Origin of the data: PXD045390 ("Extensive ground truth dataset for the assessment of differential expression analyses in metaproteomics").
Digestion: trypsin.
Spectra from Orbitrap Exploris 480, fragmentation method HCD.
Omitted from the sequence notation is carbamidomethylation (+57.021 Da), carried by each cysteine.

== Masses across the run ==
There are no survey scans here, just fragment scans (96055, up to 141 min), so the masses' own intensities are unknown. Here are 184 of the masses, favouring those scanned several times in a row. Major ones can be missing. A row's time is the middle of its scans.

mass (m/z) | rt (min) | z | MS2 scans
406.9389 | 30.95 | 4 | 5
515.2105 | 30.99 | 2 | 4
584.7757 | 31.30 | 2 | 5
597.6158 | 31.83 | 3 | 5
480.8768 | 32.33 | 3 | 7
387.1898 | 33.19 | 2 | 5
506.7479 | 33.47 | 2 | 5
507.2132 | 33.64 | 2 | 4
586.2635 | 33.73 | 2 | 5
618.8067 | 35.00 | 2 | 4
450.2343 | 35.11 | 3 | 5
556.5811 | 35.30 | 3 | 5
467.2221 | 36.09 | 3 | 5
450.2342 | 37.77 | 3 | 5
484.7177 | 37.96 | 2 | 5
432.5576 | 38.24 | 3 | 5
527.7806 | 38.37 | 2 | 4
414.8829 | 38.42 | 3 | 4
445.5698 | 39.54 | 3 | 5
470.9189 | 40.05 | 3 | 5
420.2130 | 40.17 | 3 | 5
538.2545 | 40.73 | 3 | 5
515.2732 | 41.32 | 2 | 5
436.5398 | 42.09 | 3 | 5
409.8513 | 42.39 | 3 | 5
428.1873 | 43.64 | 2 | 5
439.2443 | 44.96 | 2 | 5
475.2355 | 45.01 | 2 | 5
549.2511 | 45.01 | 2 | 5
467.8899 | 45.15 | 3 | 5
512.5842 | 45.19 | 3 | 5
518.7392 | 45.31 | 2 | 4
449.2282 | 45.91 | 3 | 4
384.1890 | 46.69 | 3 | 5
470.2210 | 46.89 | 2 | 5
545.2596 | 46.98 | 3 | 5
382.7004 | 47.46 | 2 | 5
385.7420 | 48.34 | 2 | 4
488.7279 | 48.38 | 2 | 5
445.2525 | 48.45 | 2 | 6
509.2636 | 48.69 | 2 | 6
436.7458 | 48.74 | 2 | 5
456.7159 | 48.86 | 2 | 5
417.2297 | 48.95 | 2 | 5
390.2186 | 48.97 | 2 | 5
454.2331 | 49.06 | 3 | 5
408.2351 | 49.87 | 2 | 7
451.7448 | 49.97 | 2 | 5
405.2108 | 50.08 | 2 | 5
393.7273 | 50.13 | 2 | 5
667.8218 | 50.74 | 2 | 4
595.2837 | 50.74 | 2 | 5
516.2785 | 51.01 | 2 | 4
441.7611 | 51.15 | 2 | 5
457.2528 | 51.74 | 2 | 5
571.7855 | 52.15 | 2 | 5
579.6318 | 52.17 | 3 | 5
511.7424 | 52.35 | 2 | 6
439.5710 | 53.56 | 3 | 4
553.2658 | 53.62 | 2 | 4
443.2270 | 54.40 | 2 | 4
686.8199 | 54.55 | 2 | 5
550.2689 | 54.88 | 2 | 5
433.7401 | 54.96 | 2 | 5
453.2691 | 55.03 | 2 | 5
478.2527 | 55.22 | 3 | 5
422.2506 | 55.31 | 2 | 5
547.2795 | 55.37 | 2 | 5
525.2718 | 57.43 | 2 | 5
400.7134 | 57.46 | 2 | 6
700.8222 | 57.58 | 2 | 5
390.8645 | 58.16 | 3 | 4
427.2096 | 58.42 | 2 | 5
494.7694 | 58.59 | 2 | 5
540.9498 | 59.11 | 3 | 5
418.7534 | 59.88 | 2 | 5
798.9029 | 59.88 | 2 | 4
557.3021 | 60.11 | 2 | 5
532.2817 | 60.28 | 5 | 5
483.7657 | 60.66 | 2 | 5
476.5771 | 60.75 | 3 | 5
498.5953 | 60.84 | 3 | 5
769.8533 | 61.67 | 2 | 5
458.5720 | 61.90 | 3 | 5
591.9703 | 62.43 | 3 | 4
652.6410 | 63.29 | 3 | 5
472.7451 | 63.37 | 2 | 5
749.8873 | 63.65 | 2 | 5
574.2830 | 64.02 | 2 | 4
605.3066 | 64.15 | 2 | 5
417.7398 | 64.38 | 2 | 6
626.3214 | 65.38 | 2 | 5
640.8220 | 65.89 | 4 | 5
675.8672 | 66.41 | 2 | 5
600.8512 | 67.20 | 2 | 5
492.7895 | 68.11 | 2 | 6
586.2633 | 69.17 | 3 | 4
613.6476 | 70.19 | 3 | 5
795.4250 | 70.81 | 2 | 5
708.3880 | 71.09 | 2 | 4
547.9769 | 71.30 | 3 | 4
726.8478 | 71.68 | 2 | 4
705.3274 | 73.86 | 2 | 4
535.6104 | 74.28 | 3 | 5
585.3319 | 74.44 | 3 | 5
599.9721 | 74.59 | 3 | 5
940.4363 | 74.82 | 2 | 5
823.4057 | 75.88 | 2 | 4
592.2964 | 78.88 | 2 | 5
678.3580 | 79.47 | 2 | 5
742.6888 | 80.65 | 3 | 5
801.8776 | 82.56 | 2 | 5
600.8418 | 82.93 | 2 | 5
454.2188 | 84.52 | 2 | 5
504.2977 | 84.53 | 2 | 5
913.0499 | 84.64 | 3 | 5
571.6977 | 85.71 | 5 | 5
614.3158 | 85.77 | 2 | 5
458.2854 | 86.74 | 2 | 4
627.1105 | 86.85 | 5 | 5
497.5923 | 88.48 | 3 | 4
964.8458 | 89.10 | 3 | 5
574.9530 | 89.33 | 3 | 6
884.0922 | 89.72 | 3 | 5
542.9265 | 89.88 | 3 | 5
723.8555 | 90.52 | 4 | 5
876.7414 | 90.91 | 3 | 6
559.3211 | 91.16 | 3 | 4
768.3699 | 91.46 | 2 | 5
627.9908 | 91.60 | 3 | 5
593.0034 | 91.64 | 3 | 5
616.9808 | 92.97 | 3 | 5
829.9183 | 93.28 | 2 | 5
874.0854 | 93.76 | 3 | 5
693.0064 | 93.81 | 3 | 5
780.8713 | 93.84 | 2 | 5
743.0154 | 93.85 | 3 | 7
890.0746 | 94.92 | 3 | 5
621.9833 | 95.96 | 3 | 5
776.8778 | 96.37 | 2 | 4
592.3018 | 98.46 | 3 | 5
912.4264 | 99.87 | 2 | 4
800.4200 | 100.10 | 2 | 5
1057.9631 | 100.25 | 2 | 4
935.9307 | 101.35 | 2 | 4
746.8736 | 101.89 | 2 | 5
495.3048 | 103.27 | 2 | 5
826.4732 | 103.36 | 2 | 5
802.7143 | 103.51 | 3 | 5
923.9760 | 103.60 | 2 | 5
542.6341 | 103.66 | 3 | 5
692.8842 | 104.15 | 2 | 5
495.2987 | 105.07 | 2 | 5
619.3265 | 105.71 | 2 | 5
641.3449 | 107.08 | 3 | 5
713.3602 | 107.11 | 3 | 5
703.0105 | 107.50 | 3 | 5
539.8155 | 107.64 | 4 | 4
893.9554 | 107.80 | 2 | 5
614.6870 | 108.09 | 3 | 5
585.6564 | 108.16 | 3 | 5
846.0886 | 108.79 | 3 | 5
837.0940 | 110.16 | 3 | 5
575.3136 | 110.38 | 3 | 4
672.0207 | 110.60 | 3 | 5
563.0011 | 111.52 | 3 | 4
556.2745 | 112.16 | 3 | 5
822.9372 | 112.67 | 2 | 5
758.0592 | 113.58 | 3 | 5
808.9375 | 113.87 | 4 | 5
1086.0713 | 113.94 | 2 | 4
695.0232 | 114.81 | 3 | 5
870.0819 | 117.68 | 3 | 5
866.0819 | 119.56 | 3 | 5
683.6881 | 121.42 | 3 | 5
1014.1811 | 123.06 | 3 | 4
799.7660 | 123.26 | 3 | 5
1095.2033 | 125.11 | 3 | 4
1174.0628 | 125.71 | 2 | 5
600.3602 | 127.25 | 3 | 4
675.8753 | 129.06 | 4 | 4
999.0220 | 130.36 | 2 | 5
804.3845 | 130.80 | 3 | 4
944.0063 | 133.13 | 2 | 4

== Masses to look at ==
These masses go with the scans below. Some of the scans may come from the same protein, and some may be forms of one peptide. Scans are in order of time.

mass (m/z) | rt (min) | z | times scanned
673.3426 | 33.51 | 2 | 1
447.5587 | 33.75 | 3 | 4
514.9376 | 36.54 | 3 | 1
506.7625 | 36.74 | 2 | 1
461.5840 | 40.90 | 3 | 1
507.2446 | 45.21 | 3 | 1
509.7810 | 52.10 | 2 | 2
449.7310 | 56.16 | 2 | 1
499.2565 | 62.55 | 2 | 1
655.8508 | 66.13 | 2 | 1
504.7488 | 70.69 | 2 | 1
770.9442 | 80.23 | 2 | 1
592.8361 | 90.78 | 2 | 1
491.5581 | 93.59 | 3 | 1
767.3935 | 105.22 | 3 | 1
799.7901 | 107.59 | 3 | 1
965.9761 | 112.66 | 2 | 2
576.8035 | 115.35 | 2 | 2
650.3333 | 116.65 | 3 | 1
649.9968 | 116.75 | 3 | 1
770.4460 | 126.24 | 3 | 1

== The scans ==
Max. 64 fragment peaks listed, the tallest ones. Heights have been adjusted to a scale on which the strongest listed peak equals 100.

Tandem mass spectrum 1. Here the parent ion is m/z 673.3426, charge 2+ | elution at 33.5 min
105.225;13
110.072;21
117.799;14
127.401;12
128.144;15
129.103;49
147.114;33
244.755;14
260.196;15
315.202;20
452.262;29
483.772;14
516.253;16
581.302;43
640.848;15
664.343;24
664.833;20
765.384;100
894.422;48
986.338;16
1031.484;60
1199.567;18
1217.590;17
Best match: unidentified

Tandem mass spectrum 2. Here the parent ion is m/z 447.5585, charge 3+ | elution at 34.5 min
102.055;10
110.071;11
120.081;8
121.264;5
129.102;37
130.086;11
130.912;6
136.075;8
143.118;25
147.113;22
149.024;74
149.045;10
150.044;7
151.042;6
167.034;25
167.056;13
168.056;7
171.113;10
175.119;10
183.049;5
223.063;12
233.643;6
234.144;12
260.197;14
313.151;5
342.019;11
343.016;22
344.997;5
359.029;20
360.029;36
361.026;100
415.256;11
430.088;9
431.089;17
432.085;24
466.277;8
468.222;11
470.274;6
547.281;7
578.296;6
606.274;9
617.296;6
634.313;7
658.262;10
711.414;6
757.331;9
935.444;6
Best match: not identified

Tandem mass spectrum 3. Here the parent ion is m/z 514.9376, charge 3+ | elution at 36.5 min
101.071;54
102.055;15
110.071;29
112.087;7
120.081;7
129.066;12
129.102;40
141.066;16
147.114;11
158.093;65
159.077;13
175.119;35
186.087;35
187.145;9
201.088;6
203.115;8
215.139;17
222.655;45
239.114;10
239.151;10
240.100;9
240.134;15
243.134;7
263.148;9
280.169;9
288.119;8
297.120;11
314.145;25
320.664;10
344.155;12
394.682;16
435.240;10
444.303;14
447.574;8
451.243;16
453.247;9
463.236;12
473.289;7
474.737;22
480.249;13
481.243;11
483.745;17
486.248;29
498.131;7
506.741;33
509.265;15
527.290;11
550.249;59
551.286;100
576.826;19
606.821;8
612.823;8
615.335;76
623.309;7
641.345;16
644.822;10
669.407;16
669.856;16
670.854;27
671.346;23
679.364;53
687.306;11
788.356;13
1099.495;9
Best match: NAQKAEAAAEDIRR
Certainty: very strong, 99%
From: Gluconate 5-dehydrogenase (gno2, Q1M6V3, Rhizobium johnstonii)
Peak assignments:
551.286: y10(2+)
615.335: y11(2+)
158.093: a2
550.249: b11(2+)
101.071: Q immonium
679.364: y12(2+)
222.655: y3(2+)
186.087: b2
175.119: y1
670.854: y12-NH3(2+)
314.145: b3
671.346: y5-NH3
451.243: y8(2+)
509.265: p-NH3(3+)
102.055: E immonium
444.303: y3
297.120: b3-NH3
453.247: y12(3+)
1099.495: b11
280.169: y4(2+)
606.821: y11-NH3(2+)
112.087: R-NH3 immonium
201.088: internal-AE

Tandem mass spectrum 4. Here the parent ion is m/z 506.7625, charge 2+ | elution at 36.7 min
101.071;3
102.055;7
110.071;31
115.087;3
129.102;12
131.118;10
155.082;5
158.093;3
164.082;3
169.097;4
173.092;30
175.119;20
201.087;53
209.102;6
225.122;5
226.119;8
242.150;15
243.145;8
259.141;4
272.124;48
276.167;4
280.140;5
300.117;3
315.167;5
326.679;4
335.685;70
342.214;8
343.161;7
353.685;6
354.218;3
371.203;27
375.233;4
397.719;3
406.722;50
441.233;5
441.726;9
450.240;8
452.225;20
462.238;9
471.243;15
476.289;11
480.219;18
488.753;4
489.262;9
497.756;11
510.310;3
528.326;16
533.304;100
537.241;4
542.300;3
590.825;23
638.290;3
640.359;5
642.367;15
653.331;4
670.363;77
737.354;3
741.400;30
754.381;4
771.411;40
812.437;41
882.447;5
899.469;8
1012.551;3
Best match: AEAAGPGAAAAR
Certainty: strong, 90%
From: Uncharacterized protein (CHLRE_12g548550v5, A0A2K3D6C8, Chlamydomonas reinhardtii)
Peak assignments:
670.363: y8
335.685: y8(2+)
201.087: b2
406.722: y10(2+)
272.124: b3
812.437: y10
173.092: a2
741.400: y9
371.203: y9(2+)
175.119: y1
471.243: y11(2+)
497.756: p-H2O(2+)
462.238: y11-H2O(2+)
226.119: internal-AGP
102.055: E immonium
343.161: b4
155.082: internal-GP
315.167: a4
653.331: y8-NH3
158.093: y1-NH3

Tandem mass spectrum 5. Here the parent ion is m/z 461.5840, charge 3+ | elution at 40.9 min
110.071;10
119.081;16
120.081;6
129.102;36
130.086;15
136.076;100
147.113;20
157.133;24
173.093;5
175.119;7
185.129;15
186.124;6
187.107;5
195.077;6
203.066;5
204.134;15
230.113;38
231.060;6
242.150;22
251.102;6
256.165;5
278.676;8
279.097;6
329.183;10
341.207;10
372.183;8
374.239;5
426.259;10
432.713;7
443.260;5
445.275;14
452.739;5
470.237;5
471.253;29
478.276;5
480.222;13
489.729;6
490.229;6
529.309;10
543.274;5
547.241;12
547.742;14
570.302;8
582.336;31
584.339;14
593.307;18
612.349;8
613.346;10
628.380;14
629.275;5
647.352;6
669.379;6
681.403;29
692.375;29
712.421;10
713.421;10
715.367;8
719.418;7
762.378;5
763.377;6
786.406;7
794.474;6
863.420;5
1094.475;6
Best match: ALIANNAGEEPKR
Certainty: strong, 90%
From: Esterase (pRL120604, Q1M3L0, Rhizobium johnstonii)
Peak assignments:
157.133: a2
185.129: b2
529.309: y4
715.367: y6
786.406: y7
175.119: y1
647.352: y12-H2O(2+)
543.274: y10(2+)
Likely also present: AGIVHAGIGK [z=2] - y1 147.113, y2 204.134, b3 242.150, y4 374.239, y5 445.275, b5 478.276, y6 582.336, y7 681.403, b8 719.418

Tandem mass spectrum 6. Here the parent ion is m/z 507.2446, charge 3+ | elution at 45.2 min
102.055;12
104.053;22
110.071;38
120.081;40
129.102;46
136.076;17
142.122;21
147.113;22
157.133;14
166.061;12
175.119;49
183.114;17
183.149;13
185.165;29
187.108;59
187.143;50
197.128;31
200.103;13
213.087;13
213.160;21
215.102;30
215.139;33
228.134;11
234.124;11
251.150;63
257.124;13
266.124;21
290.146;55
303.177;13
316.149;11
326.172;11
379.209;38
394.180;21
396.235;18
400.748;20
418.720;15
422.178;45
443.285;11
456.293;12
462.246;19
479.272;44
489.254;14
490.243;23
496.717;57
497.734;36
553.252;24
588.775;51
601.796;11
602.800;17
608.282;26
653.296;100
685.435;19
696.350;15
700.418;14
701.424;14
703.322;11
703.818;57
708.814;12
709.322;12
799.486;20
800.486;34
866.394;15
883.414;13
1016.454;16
Best match: LTEAIAAECRDDR
Certainty: weak, 50%
Could also be: LTEALAAECRDDR, weak, 50%
The sequence fits with Ile and with Leu.
From: Short-chain dehydrogenase/reductase (RL4271, Q1MBC3, Rhizobium johnstonii)
Peak assignments, assuming the first:
653.296: y11(2+)
703.818: y12(2+)
496.717: y8(2+)
290.146: y2
588.775: y10(2+)
187.143: a2
175.119: y1
215.139: b2
197.128: b2-H2O
553.252: y9(2+)
102.055: E immonium
326.172: b3-H2O

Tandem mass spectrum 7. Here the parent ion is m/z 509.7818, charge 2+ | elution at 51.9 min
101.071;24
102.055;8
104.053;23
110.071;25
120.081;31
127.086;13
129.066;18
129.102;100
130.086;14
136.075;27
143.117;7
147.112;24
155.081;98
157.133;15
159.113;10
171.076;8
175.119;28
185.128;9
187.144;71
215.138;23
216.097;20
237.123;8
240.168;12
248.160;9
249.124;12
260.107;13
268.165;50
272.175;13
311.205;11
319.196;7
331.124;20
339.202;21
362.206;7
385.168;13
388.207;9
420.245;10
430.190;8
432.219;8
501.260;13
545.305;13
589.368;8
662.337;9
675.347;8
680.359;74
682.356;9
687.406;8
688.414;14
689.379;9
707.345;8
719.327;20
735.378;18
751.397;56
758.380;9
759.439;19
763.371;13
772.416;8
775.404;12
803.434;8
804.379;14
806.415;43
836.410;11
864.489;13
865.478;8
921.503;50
Best match: PGIAPYTATK
Certainty: very strong, 99%
From: Gluconate 5-dehydrogenase (gno2, Q1M6V3, Rhizobium johnstonii)
Peak assignments:
129.102: y1-H2O
155.081: b2
680.359: y6
751.397: y7
268.165: b3
921.503: y9
136.075: Y immonium
147.112: y1
339.202: b4
130.086: y1-NH3
864.489: y8
127.086: a2
240.168: a3
311.205: a4
420.245: y4
248.160: y2
682.356: b7-H2O
319.196: y3

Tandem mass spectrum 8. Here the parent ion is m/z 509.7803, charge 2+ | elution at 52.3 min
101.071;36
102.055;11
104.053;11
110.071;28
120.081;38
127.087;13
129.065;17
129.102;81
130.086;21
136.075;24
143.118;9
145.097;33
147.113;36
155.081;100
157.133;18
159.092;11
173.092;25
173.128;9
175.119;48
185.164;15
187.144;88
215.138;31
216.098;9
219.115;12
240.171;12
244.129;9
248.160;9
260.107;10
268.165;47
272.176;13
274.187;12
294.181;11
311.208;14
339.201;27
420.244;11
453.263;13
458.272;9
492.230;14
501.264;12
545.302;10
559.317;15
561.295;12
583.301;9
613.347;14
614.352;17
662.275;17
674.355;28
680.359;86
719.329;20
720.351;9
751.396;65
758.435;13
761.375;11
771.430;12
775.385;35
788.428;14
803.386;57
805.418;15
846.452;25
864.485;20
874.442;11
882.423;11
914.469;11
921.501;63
Same precursor as scan 7 and at about the same time. The peaks in common include that scan's b4, y1, y2, y4, y6, y7, y8 and y9.
Best match: PGIAPYTATK
Certainty: very strong, 99%
From: Gluconate 5-dehydrogenase (gno2, Q1M6V3, Rhizobium johnstonii)
Peak assignments:
155.081: b2
680.359: y6
129.102: y1-H2O
751.396: y7
921.501: y9
268.165: b3
147.113: y1
339.201: b4
136.075: Y immonium
130.086: y1-NH3
864.485: y8
311.208: a4
127.087: a2
240.171: a3
501.264: p-NH3(2+)
420.244: y4
583.301: y5
248.160: y2

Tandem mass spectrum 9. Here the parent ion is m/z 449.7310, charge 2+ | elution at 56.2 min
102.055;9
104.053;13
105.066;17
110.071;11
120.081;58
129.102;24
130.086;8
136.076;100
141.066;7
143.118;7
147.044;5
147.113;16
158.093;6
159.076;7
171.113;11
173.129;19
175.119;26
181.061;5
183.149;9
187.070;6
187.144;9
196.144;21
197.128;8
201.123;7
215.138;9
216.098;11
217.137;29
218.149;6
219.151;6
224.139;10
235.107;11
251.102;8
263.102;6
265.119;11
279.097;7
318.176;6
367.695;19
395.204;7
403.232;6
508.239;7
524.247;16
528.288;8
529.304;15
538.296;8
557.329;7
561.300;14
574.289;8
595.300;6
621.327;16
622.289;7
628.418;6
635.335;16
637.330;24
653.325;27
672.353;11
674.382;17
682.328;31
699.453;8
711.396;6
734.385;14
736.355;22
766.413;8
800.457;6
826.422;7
Best match: unassigned

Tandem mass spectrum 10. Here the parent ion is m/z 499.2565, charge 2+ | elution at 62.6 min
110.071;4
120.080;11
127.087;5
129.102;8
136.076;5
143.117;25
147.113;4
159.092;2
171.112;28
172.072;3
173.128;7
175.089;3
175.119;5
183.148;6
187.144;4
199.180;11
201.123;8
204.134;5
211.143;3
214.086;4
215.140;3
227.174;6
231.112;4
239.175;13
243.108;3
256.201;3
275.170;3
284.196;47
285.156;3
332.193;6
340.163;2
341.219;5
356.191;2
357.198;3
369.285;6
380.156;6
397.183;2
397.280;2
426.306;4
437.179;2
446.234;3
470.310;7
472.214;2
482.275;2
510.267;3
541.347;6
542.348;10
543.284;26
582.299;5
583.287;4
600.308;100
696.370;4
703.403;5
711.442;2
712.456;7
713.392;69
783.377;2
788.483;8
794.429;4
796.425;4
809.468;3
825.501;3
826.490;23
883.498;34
Best match: not identified

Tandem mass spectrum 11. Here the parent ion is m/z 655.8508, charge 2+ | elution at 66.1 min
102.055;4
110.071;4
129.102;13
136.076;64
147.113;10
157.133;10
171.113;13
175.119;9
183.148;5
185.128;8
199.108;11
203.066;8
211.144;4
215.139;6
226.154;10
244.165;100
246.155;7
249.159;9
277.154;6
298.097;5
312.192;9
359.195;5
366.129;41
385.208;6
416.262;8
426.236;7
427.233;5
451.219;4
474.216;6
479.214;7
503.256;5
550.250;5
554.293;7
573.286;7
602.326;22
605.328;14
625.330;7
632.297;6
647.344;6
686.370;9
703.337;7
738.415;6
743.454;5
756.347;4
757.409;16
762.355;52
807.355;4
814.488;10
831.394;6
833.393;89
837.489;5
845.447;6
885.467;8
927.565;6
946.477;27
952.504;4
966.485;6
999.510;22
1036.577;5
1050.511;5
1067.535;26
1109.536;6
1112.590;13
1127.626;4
Best match: TPLNQALVDDPK
Certainty: very strong, 99%
From: Gluconate 5-dehydrogenase (gno2, Q1M6V3, Rhizobium johnstonii)
Peak assignments:
244.165: y2
1067.535: b10
999.510: y9
757.409: y7
605.328: y11(2+)
171.113: a2
129.102: y1-H2O
1112.590: y10
199.108: b2
147.113: y1
226.154: y2-H2O
686.370: y6
312.192: b3
885.467: y8
625.330: b6
573.286: y5
426.236: b4
554.293: b5
647.344: p-NH3(2+)
474.216: y4
738.415: b7
359.195: y3
837.489: b8
427.233: internal-LNQA
1050.511: b10-NH3
952.504: b9
Likely also present: GSPESRPLLVVQAEGSPSR [z=3] - y1 175.119, y5 503.256, y6 632.297, y7 703.337, y8 831.394, b10 1036.577

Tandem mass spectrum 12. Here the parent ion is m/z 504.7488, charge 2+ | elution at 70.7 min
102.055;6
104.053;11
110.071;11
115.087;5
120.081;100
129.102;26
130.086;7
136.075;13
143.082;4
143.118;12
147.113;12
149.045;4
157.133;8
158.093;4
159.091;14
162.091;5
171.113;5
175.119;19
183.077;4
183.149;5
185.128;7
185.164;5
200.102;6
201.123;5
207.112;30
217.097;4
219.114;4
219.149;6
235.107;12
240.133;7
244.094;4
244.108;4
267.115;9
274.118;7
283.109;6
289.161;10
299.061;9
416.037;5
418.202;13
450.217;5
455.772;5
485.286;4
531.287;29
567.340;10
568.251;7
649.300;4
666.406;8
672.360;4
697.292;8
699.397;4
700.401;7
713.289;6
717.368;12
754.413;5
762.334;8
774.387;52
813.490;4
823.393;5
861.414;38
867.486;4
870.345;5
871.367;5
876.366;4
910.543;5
Best match: FSGWLENR
Certainty: very strong, 99%
From: Gluconate 5-dehydrogenase (gno2, Q1M6V3, Rhizobium johnstonii)
Peak assignments:
120.081: F immonium
774.387: y6
861.414: y7
207.112: a2
531.287: y4
175.119: y1
159.091: W immonium
418.202: y3
235.107: b2
717.368: y5
289.161: y2
274.118: b3-H2O
102.055: E immonium
244.094: internal-EN
217.097: b2-H2O
158.093: y1-NH3
244.108: internal-GW

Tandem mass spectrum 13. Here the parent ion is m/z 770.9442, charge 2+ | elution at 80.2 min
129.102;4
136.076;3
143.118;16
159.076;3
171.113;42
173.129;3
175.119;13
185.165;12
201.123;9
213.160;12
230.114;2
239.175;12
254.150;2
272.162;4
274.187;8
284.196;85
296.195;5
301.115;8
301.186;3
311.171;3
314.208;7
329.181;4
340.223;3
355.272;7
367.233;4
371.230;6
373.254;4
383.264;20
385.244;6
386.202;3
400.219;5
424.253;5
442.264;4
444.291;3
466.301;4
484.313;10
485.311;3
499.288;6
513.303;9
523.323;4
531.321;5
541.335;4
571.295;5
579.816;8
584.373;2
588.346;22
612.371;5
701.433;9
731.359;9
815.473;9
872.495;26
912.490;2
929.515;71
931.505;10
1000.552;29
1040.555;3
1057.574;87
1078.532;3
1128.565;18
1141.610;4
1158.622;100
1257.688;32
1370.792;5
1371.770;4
Best match: AVIVTGAGGNLGSAVVR
Certainty: very strong, 99%
From: Short-chain dehydrogenase/reductase (RL4271, Q1MBC3, Rhizobium johnstonii)
Peak assignments:
1158.622: y13
1057.574: y12
284.196: b3
929.515: y10
171.113: b2
1257.688: y14
1000.552: y11
872.495: y9
588.346: y6
383.264: b4
143.118: a2
175.119: y1
185.165: internal-VI-CO
213.160: internal-VI
484.313: b5
815.473: y8
701.433: y7
201.123: internal-VT
274.187: y2
579.816: y13(2+)
314.208: internal-IVT
355.272: a4
371.230: internal-IVTG
612.371: b7
296.195: internal-IVT-H2O
531.321: y5
523.323: b6-H2O
466.301: b5-H2O
541.335: b6
329.181: internal-VTGA
373.254: y3
444.291: y4
173.129: internal-VT-CO
159.076: internal-TG
1040.555: y12-NH3
230.114: internal-TGA
912.490: y10-NH3
584.373: a7

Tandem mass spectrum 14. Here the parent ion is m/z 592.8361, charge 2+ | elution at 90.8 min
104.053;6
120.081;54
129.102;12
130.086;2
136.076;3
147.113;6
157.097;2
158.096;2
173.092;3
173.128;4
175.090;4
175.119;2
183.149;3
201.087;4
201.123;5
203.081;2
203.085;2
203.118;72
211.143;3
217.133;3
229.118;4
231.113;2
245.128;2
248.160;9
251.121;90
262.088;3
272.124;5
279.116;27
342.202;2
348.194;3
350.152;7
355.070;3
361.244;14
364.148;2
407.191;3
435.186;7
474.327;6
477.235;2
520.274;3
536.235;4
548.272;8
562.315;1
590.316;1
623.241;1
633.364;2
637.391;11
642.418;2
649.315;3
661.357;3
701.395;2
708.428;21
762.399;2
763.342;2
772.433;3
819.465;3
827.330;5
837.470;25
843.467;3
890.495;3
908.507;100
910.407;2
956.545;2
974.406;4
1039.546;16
Best match: DILAAQGLEVR
Certainty: weak, 40%
Could also be: RRRPAAGSGTR, very weak, 5%
The evidence is split between these peptides.
From: Esterase (pRL120604, Q1M3L0, Rhizobium johnstonii), if the peptide is right
Peak assignments, assuming the first:
201.123: a2
229.118: b2
843.467: y8
772.433: y7
175.119: y1
342.202: b3
956.545: y9
701.395: y6
Likely also present: FMAEAYILTK [z=2] - y1 147.113, y2 248.160, b2 279.116, b3 350.152, y3 361.244, y4 474.327, y5 637.391, y6 708.428, y7 837.470, y8 908.507, y9 1039.546

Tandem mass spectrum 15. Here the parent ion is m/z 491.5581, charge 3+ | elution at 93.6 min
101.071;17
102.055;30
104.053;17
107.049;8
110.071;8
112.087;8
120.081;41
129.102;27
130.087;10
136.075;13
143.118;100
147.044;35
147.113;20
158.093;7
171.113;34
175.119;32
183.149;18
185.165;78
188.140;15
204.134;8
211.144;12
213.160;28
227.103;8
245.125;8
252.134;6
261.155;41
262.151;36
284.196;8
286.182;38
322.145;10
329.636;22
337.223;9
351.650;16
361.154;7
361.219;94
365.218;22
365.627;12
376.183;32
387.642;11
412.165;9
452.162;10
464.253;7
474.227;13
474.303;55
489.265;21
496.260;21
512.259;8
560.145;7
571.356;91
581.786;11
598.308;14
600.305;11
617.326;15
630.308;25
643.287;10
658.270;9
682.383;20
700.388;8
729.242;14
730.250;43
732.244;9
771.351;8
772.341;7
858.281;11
Best match: unknown

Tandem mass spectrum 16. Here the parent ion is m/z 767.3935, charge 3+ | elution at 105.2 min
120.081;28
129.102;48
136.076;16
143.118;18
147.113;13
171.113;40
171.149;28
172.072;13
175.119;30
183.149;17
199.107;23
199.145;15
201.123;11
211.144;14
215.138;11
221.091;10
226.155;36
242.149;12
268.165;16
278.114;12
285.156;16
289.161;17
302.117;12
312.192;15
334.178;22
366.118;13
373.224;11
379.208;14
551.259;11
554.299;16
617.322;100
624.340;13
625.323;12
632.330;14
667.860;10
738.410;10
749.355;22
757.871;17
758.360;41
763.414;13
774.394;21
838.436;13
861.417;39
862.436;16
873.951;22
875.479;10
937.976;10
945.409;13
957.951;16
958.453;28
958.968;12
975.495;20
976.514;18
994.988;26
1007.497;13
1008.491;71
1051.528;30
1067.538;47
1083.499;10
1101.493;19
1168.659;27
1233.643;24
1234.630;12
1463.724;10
Relative to scan 11, the neutral mass is about 989.47 Da heavier. Shared peaks include that scan's b2, b3, b5, b6, b7 and b10. Moved by the same mass: scan 11's y2 to 1233.643 (y10 here).
Best match: TPLNQALVDDPKFSGWLENR
Certainty: very strong, 99%
From: Gluconate 5-dehydrogenase (gno2, Q1M6V3, Rhizobium johnstonii)
Peak assignments:
617.322: y10(2+)
1008.491: y8
1067.538: b10
171.113: a2
861.417: y7
226.155: internal-PK
175.119: y1
1051.528: y18(2+)
120.081: F immonium
994.988: y17(2+)
1233.643: y10
199.107: b2
873.951: y15(2+)
774.394: y6
183.149: internal-PL-CO
289.161: y2
554.299: b5
312.192: b3
211.144: internal-PL
838.436: y14(2+)
625.323: b6
373.224: internal-PKF
738.410: b7
937.976: y16(2+)

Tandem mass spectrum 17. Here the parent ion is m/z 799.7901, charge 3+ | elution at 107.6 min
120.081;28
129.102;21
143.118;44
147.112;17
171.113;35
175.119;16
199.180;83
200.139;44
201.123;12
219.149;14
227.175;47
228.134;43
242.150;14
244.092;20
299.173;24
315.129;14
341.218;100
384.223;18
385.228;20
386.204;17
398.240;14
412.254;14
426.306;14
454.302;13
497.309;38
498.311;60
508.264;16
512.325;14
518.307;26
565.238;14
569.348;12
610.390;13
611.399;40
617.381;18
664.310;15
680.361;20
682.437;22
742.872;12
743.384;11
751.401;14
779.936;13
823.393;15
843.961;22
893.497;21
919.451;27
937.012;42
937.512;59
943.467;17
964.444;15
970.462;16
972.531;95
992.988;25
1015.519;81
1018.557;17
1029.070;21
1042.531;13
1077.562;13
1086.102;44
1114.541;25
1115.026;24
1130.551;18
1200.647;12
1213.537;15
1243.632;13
Against scan 7, this peptide measures about 1378.80 Da heavier. The peaks in common include scan 7's y1, y6 and y7.
Best match: IINIASVQAELARPGIAPYTATK
Certainty: very strong, 99%
From: Gluconate 5-dehydrogenase (gno2, Q1M6V3, Rhizobium johnstonii)
Peak assignments:
341.218: b3
972.531: y19(2+)
199.180: a2
937.512: y18(2+) M+1
227.175: b2
1086.102: y21(2+)
937.012: y18(2+)
299.173: internal-NIA
843.961: y16(2+)
893.497: y17(2+)
1029.070: y20(2+)
129.102: y1-H2O
680.361: y6
147.112: y1
386.204: internal-NIAS
1018.557: y10
412.254: internal-INIA
242.150: internal-GIA
426.306: a4
751.401: y7
454.302: b4
779.936: y15(2+)
Likely also present: VADGAFTSDYKLDPGEDVPVFR [z=3] - b2 171.113, y1 175.119, y4 518.307, y5 617.381, y9 1015.519, y10 1130.551, y11 1243.632

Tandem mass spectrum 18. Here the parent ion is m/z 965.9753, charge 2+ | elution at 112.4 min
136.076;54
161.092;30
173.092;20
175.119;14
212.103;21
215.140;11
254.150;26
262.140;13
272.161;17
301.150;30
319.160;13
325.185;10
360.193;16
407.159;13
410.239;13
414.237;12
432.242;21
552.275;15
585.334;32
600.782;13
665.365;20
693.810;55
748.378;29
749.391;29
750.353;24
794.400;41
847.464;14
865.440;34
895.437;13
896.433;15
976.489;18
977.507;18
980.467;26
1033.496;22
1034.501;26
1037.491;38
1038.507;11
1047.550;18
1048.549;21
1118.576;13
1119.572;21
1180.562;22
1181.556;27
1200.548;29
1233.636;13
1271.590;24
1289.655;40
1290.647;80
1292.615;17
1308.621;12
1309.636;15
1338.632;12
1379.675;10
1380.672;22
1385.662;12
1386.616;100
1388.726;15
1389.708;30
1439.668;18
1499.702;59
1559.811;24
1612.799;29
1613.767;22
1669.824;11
Best match: none found
A peptide near this m/z would explain some peaks: TLAHELEANGYADIIGTAA [z=2] - y2 161.092, b2 215.140, y3 262.140, y4 319.160, y5 432.242, b5 552.275, b6 665.365, b7 794.400, b8 865.440

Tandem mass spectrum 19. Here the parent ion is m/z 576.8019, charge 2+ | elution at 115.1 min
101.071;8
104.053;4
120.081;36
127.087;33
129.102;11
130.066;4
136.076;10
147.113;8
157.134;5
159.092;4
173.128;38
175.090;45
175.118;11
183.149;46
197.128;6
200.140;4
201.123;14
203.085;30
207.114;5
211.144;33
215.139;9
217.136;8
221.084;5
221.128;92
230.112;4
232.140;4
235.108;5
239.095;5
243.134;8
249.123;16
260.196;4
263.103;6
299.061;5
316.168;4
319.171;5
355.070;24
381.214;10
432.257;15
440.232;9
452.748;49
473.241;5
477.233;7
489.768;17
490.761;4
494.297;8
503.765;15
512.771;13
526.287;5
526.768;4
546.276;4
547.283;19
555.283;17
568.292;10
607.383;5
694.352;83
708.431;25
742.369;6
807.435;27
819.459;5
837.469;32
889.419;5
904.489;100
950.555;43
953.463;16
Best match: TFPLFDLSGR
Certainty: strong, 90%
From: Gluconate 5-dehydrogenase (gno2, Q1M6V3, Rhizobium johnstonii)
Peak assignments:
904.489: y8
221.128: a2
694.352: y6
452.748: y8(2+)
183.149: internal-PL-CO
173.128: internal-LS-CO
120.081: F immonium
211.144: internal-PL
807.435: y7
547.283: y5
249.123: b2
432.257: y4
201.123: internal-LS
175.118: y1
568.292: p-NH3(2+)
263.103: internal-FD
319.171: y3
473.241: internal-PLFD
235.108: internal-FD-CO
526.287: y9(2+)
232.140: y2

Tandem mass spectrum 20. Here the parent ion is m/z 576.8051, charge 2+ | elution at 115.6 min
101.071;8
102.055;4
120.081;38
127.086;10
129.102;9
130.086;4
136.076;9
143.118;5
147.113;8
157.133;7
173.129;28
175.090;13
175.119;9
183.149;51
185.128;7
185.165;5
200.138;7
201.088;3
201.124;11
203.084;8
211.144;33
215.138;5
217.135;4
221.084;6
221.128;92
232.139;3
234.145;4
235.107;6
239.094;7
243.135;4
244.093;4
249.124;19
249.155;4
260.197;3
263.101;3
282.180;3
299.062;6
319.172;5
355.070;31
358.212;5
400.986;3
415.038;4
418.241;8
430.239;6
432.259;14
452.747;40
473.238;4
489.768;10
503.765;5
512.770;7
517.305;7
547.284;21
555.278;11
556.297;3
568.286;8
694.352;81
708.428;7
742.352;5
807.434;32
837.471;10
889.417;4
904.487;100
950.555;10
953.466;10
The same precursor as scan 19 and at about the same time. The peaks in common include that scan's y2, y3, y4, y5, y6, y7, y8 and y8(2+).
Best match: TFPLFDLSGR
Certainty: very strong, 99%
From: Gluconate 5-dehydrogenase (gno2, Q1M6V3, Rhizobium johnstonii)
Peak assignments:
904.487: y8
221.128: a2
694.352: y6
183.149: internal-PL-CO
452.747: y8(2+)
120.081: F immonium
211.144: internal-PL
807.434: y7
173.129: internal-LS-CO
547.284: y5
249.124: b2
432.259: y4
201.124: internal-LS
175.119: y1
568.286: p-NH3(2+)
235.107: internal-FD-CO
319.172: y3
358.212: internal-FPL
473.238: internal-PLFD
232.139: y2
263.101: internal-FD

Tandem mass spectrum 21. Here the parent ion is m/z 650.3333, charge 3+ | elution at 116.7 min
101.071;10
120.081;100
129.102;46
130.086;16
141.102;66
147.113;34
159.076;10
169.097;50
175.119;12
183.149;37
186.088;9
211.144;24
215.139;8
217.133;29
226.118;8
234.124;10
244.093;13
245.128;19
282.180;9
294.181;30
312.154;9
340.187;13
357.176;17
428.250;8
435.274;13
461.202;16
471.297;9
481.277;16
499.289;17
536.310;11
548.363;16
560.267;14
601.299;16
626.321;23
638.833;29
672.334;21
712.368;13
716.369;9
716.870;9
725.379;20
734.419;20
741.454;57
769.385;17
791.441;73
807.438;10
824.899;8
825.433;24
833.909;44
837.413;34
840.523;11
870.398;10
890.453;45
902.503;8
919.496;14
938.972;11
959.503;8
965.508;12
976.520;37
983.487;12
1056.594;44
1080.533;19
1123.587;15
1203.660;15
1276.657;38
Best match: APLENFPVDKWDEIFK isolated at M+1
Certainty: very strong, 99%
From: Gluconate 5-dehydrogenase (gno2, Q1M6V3, Rhizobium johnstonii)
Peak assignments:
120.081: F immonium
141.102: a2
169.097: b2
129.102: y1-H2O
890.453: y14(2+)
833.909: y13(2+)
1276.657: y10
183.149: internal-PL-CO
837.413: y6
147.113: y1
294.181: y2
217.133: internal-FP-CO
638.833: y10(2+)
211.144: internal-PL
626.321: y15(3+)
672.334: b6
245.128: internal-FP
1080.533: y8
357.176: internal-LEN
769.385: b7
130.086: y1-NH3
601.299: internal-PLENF
712.368: y11(2+)
244.093: internal-EN
340.187: internal-PLE
983.487: b9
965.508: y7
938.972: y15(2+)
536.310: y4
282.180: b3
312.154: internal-PVD
824.899: y13-H2O(2+)

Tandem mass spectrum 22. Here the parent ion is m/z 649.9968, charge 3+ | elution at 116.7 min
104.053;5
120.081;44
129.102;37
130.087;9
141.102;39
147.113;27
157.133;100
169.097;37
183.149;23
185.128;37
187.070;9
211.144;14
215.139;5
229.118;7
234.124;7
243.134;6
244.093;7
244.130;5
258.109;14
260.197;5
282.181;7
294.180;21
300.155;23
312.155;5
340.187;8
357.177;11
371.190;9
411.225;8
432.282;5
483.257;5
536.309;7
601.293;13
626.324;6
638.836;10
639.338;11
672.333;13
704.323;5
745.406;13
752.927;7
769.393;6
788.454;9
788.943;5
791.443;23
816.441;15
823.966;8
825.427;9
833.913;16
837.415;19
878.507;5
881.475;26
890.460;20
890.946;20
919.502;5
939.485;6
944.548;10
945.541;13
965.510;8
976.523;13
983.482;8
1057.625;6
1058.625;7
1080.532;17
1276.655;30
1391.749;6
Best match: APLENFPVDKWDEIFK
Certainty: very strong, 99%
From: Gluconate 5-dehydrogenase (gno2, Q1M6V3, Rhizobium johnstonii)
Peak assignments:
120.081: F immonium
141.102: a2
129.102: y1-H2O
169.097: b2
1276.655: y10
147.113: y1
294.180: y2
890.460: y14(2+)
837.415: y6
1080.532: y8
833.913: y13(2+)
672.333: b6
639.338: y10(2+) M+1
357.177: internal-LEN
638.836: y10(2+)
130.087: y1-NH3
983.482: b9
965.510: y7
340.187: internal-PLE
411.225: b4
282.181: b3
536.309: y4
769.393: b7
626.324: y15(3+)
483.257: y7(2+)
312.155: internal-PVD
Likely also present: ALDAAIDAFLKAPTDATLK [z=3] - b2 185.128, y2 260.197, b3 300.155, b4 371.190, y4 432.282, y7 745.406, y8 816.441, y9 944.548, y10 1057.625

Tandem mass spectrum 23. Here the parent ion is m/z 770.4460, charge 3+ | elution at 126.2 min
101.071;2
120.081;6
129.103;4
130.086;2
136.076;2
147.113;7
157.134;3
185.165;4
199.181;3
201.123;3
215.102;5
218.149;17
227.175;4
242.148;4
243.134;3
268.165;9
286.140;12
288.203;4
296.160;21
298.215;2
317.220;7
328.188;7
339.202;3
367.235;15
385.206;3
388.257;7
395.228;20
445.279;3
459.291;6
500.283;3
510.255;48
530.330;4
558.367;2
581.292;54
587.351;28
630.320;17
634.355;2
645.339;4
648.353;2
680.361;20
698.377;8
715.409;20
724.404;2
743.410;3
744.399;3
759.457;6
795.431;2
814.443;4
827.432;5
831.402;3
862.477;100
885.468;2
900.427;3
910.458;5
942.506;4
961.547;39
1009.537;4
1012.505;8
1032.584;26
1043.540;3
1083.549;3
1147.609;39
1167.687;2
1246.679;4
Best match: LIAFLISPAAAVVTGAAIPATGRE
Certainty: moderate, 75%
From: Short-chain dehydrogenase/reductase (RL4271, Q1MBC3, Rhizobium johnstonii), if the peptide is right
Peak assignments:
630.320: y6
120.081: F immonium
942.506: y10
814.443: y8
227.175: b2
445.279: b4
1043.540: y11
743.410: y7
199.181: a2
298.215: b3
558.367: b5
648.353: y14-NH3(2+)
885.468: y9

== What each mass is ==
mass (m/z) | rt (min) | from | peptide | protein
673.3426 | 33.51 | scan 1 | no label | -
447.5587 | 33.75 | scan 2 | no label | -
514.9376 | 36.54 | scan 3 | NAQKAEAAAEDIRR | gno2
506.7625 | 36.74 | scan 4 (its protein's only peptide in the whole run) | AEAAGPGAAAAR | Uncharacterized protein (A0A2K3D6C8) (rests on one peptide)
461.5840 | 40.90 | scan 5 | ALIANNAGEEPKR | Esterase (Q1M3L0)
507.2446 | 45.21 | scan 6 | LTEAIAAECRDDR (I or L uncertain) | Short-chain dehydrogenase/reductase (Q1MBC3)
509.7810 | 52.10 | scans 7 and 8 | PGIAPYTATK | gno2
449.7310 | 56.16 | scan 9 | no label | -
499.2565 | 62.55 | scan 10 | no label | -
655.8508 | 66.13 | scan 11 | TPLNQALVDDPK | gno2
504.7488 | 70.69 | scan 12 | FSGWLENR | gno2
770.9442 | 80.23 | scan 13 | AVIVTGAGGNLGSAVVR | Short-chain dehydrogenase/reductase (Q1MBC3)
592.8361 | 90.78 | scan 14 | DILAAQGLEVR (only a guess) | Esterase (Q1M3L0), if the peptide is right
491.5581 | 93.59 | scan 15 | no label | -
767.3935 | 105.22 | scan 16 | TPLNQALVDDPKFSGWLENR | gno2
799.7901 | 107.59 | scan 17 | IINIASVQAELARPGIAPYTATK | gno2
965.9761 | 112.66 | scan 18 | no label | -
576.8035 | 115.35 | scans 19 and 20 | TFPLFDLSGR | gno2
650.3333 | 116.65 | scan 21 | APLENFPVDKWDEIFK isolated at M+1 | gno2
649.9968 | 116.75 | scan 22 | APLENFPVDKWDEIFK | gno2
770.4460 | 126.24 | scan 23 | LIAFLISPAAAVVTGAAIPATGRE (uncertain) | Short-chain dehydrogenase/reductase (Q1MBC3), if the peptide is right

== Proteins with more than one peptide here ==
- Scans 3, 7, 8, 11, 12, 16, 17, 19, 20, 21 and 22: 8 peptides of Gluconate 5-dehydrogenase (gno2, Q1M6V3, Rhizobium johnstonii). These scans cover residues 13-22, 54-67, 112-127, 152-174 and 205-224 of its 266 residues.
- Scans 6 and 13: 2 peptides of Short-chain dehydrogenase/reductase (RL4271, Q1MBC3, Rhizobium johnstonii). These scans cover residues 6-22 and 163-175 of its 235 residues. Scan 23 may belong here too.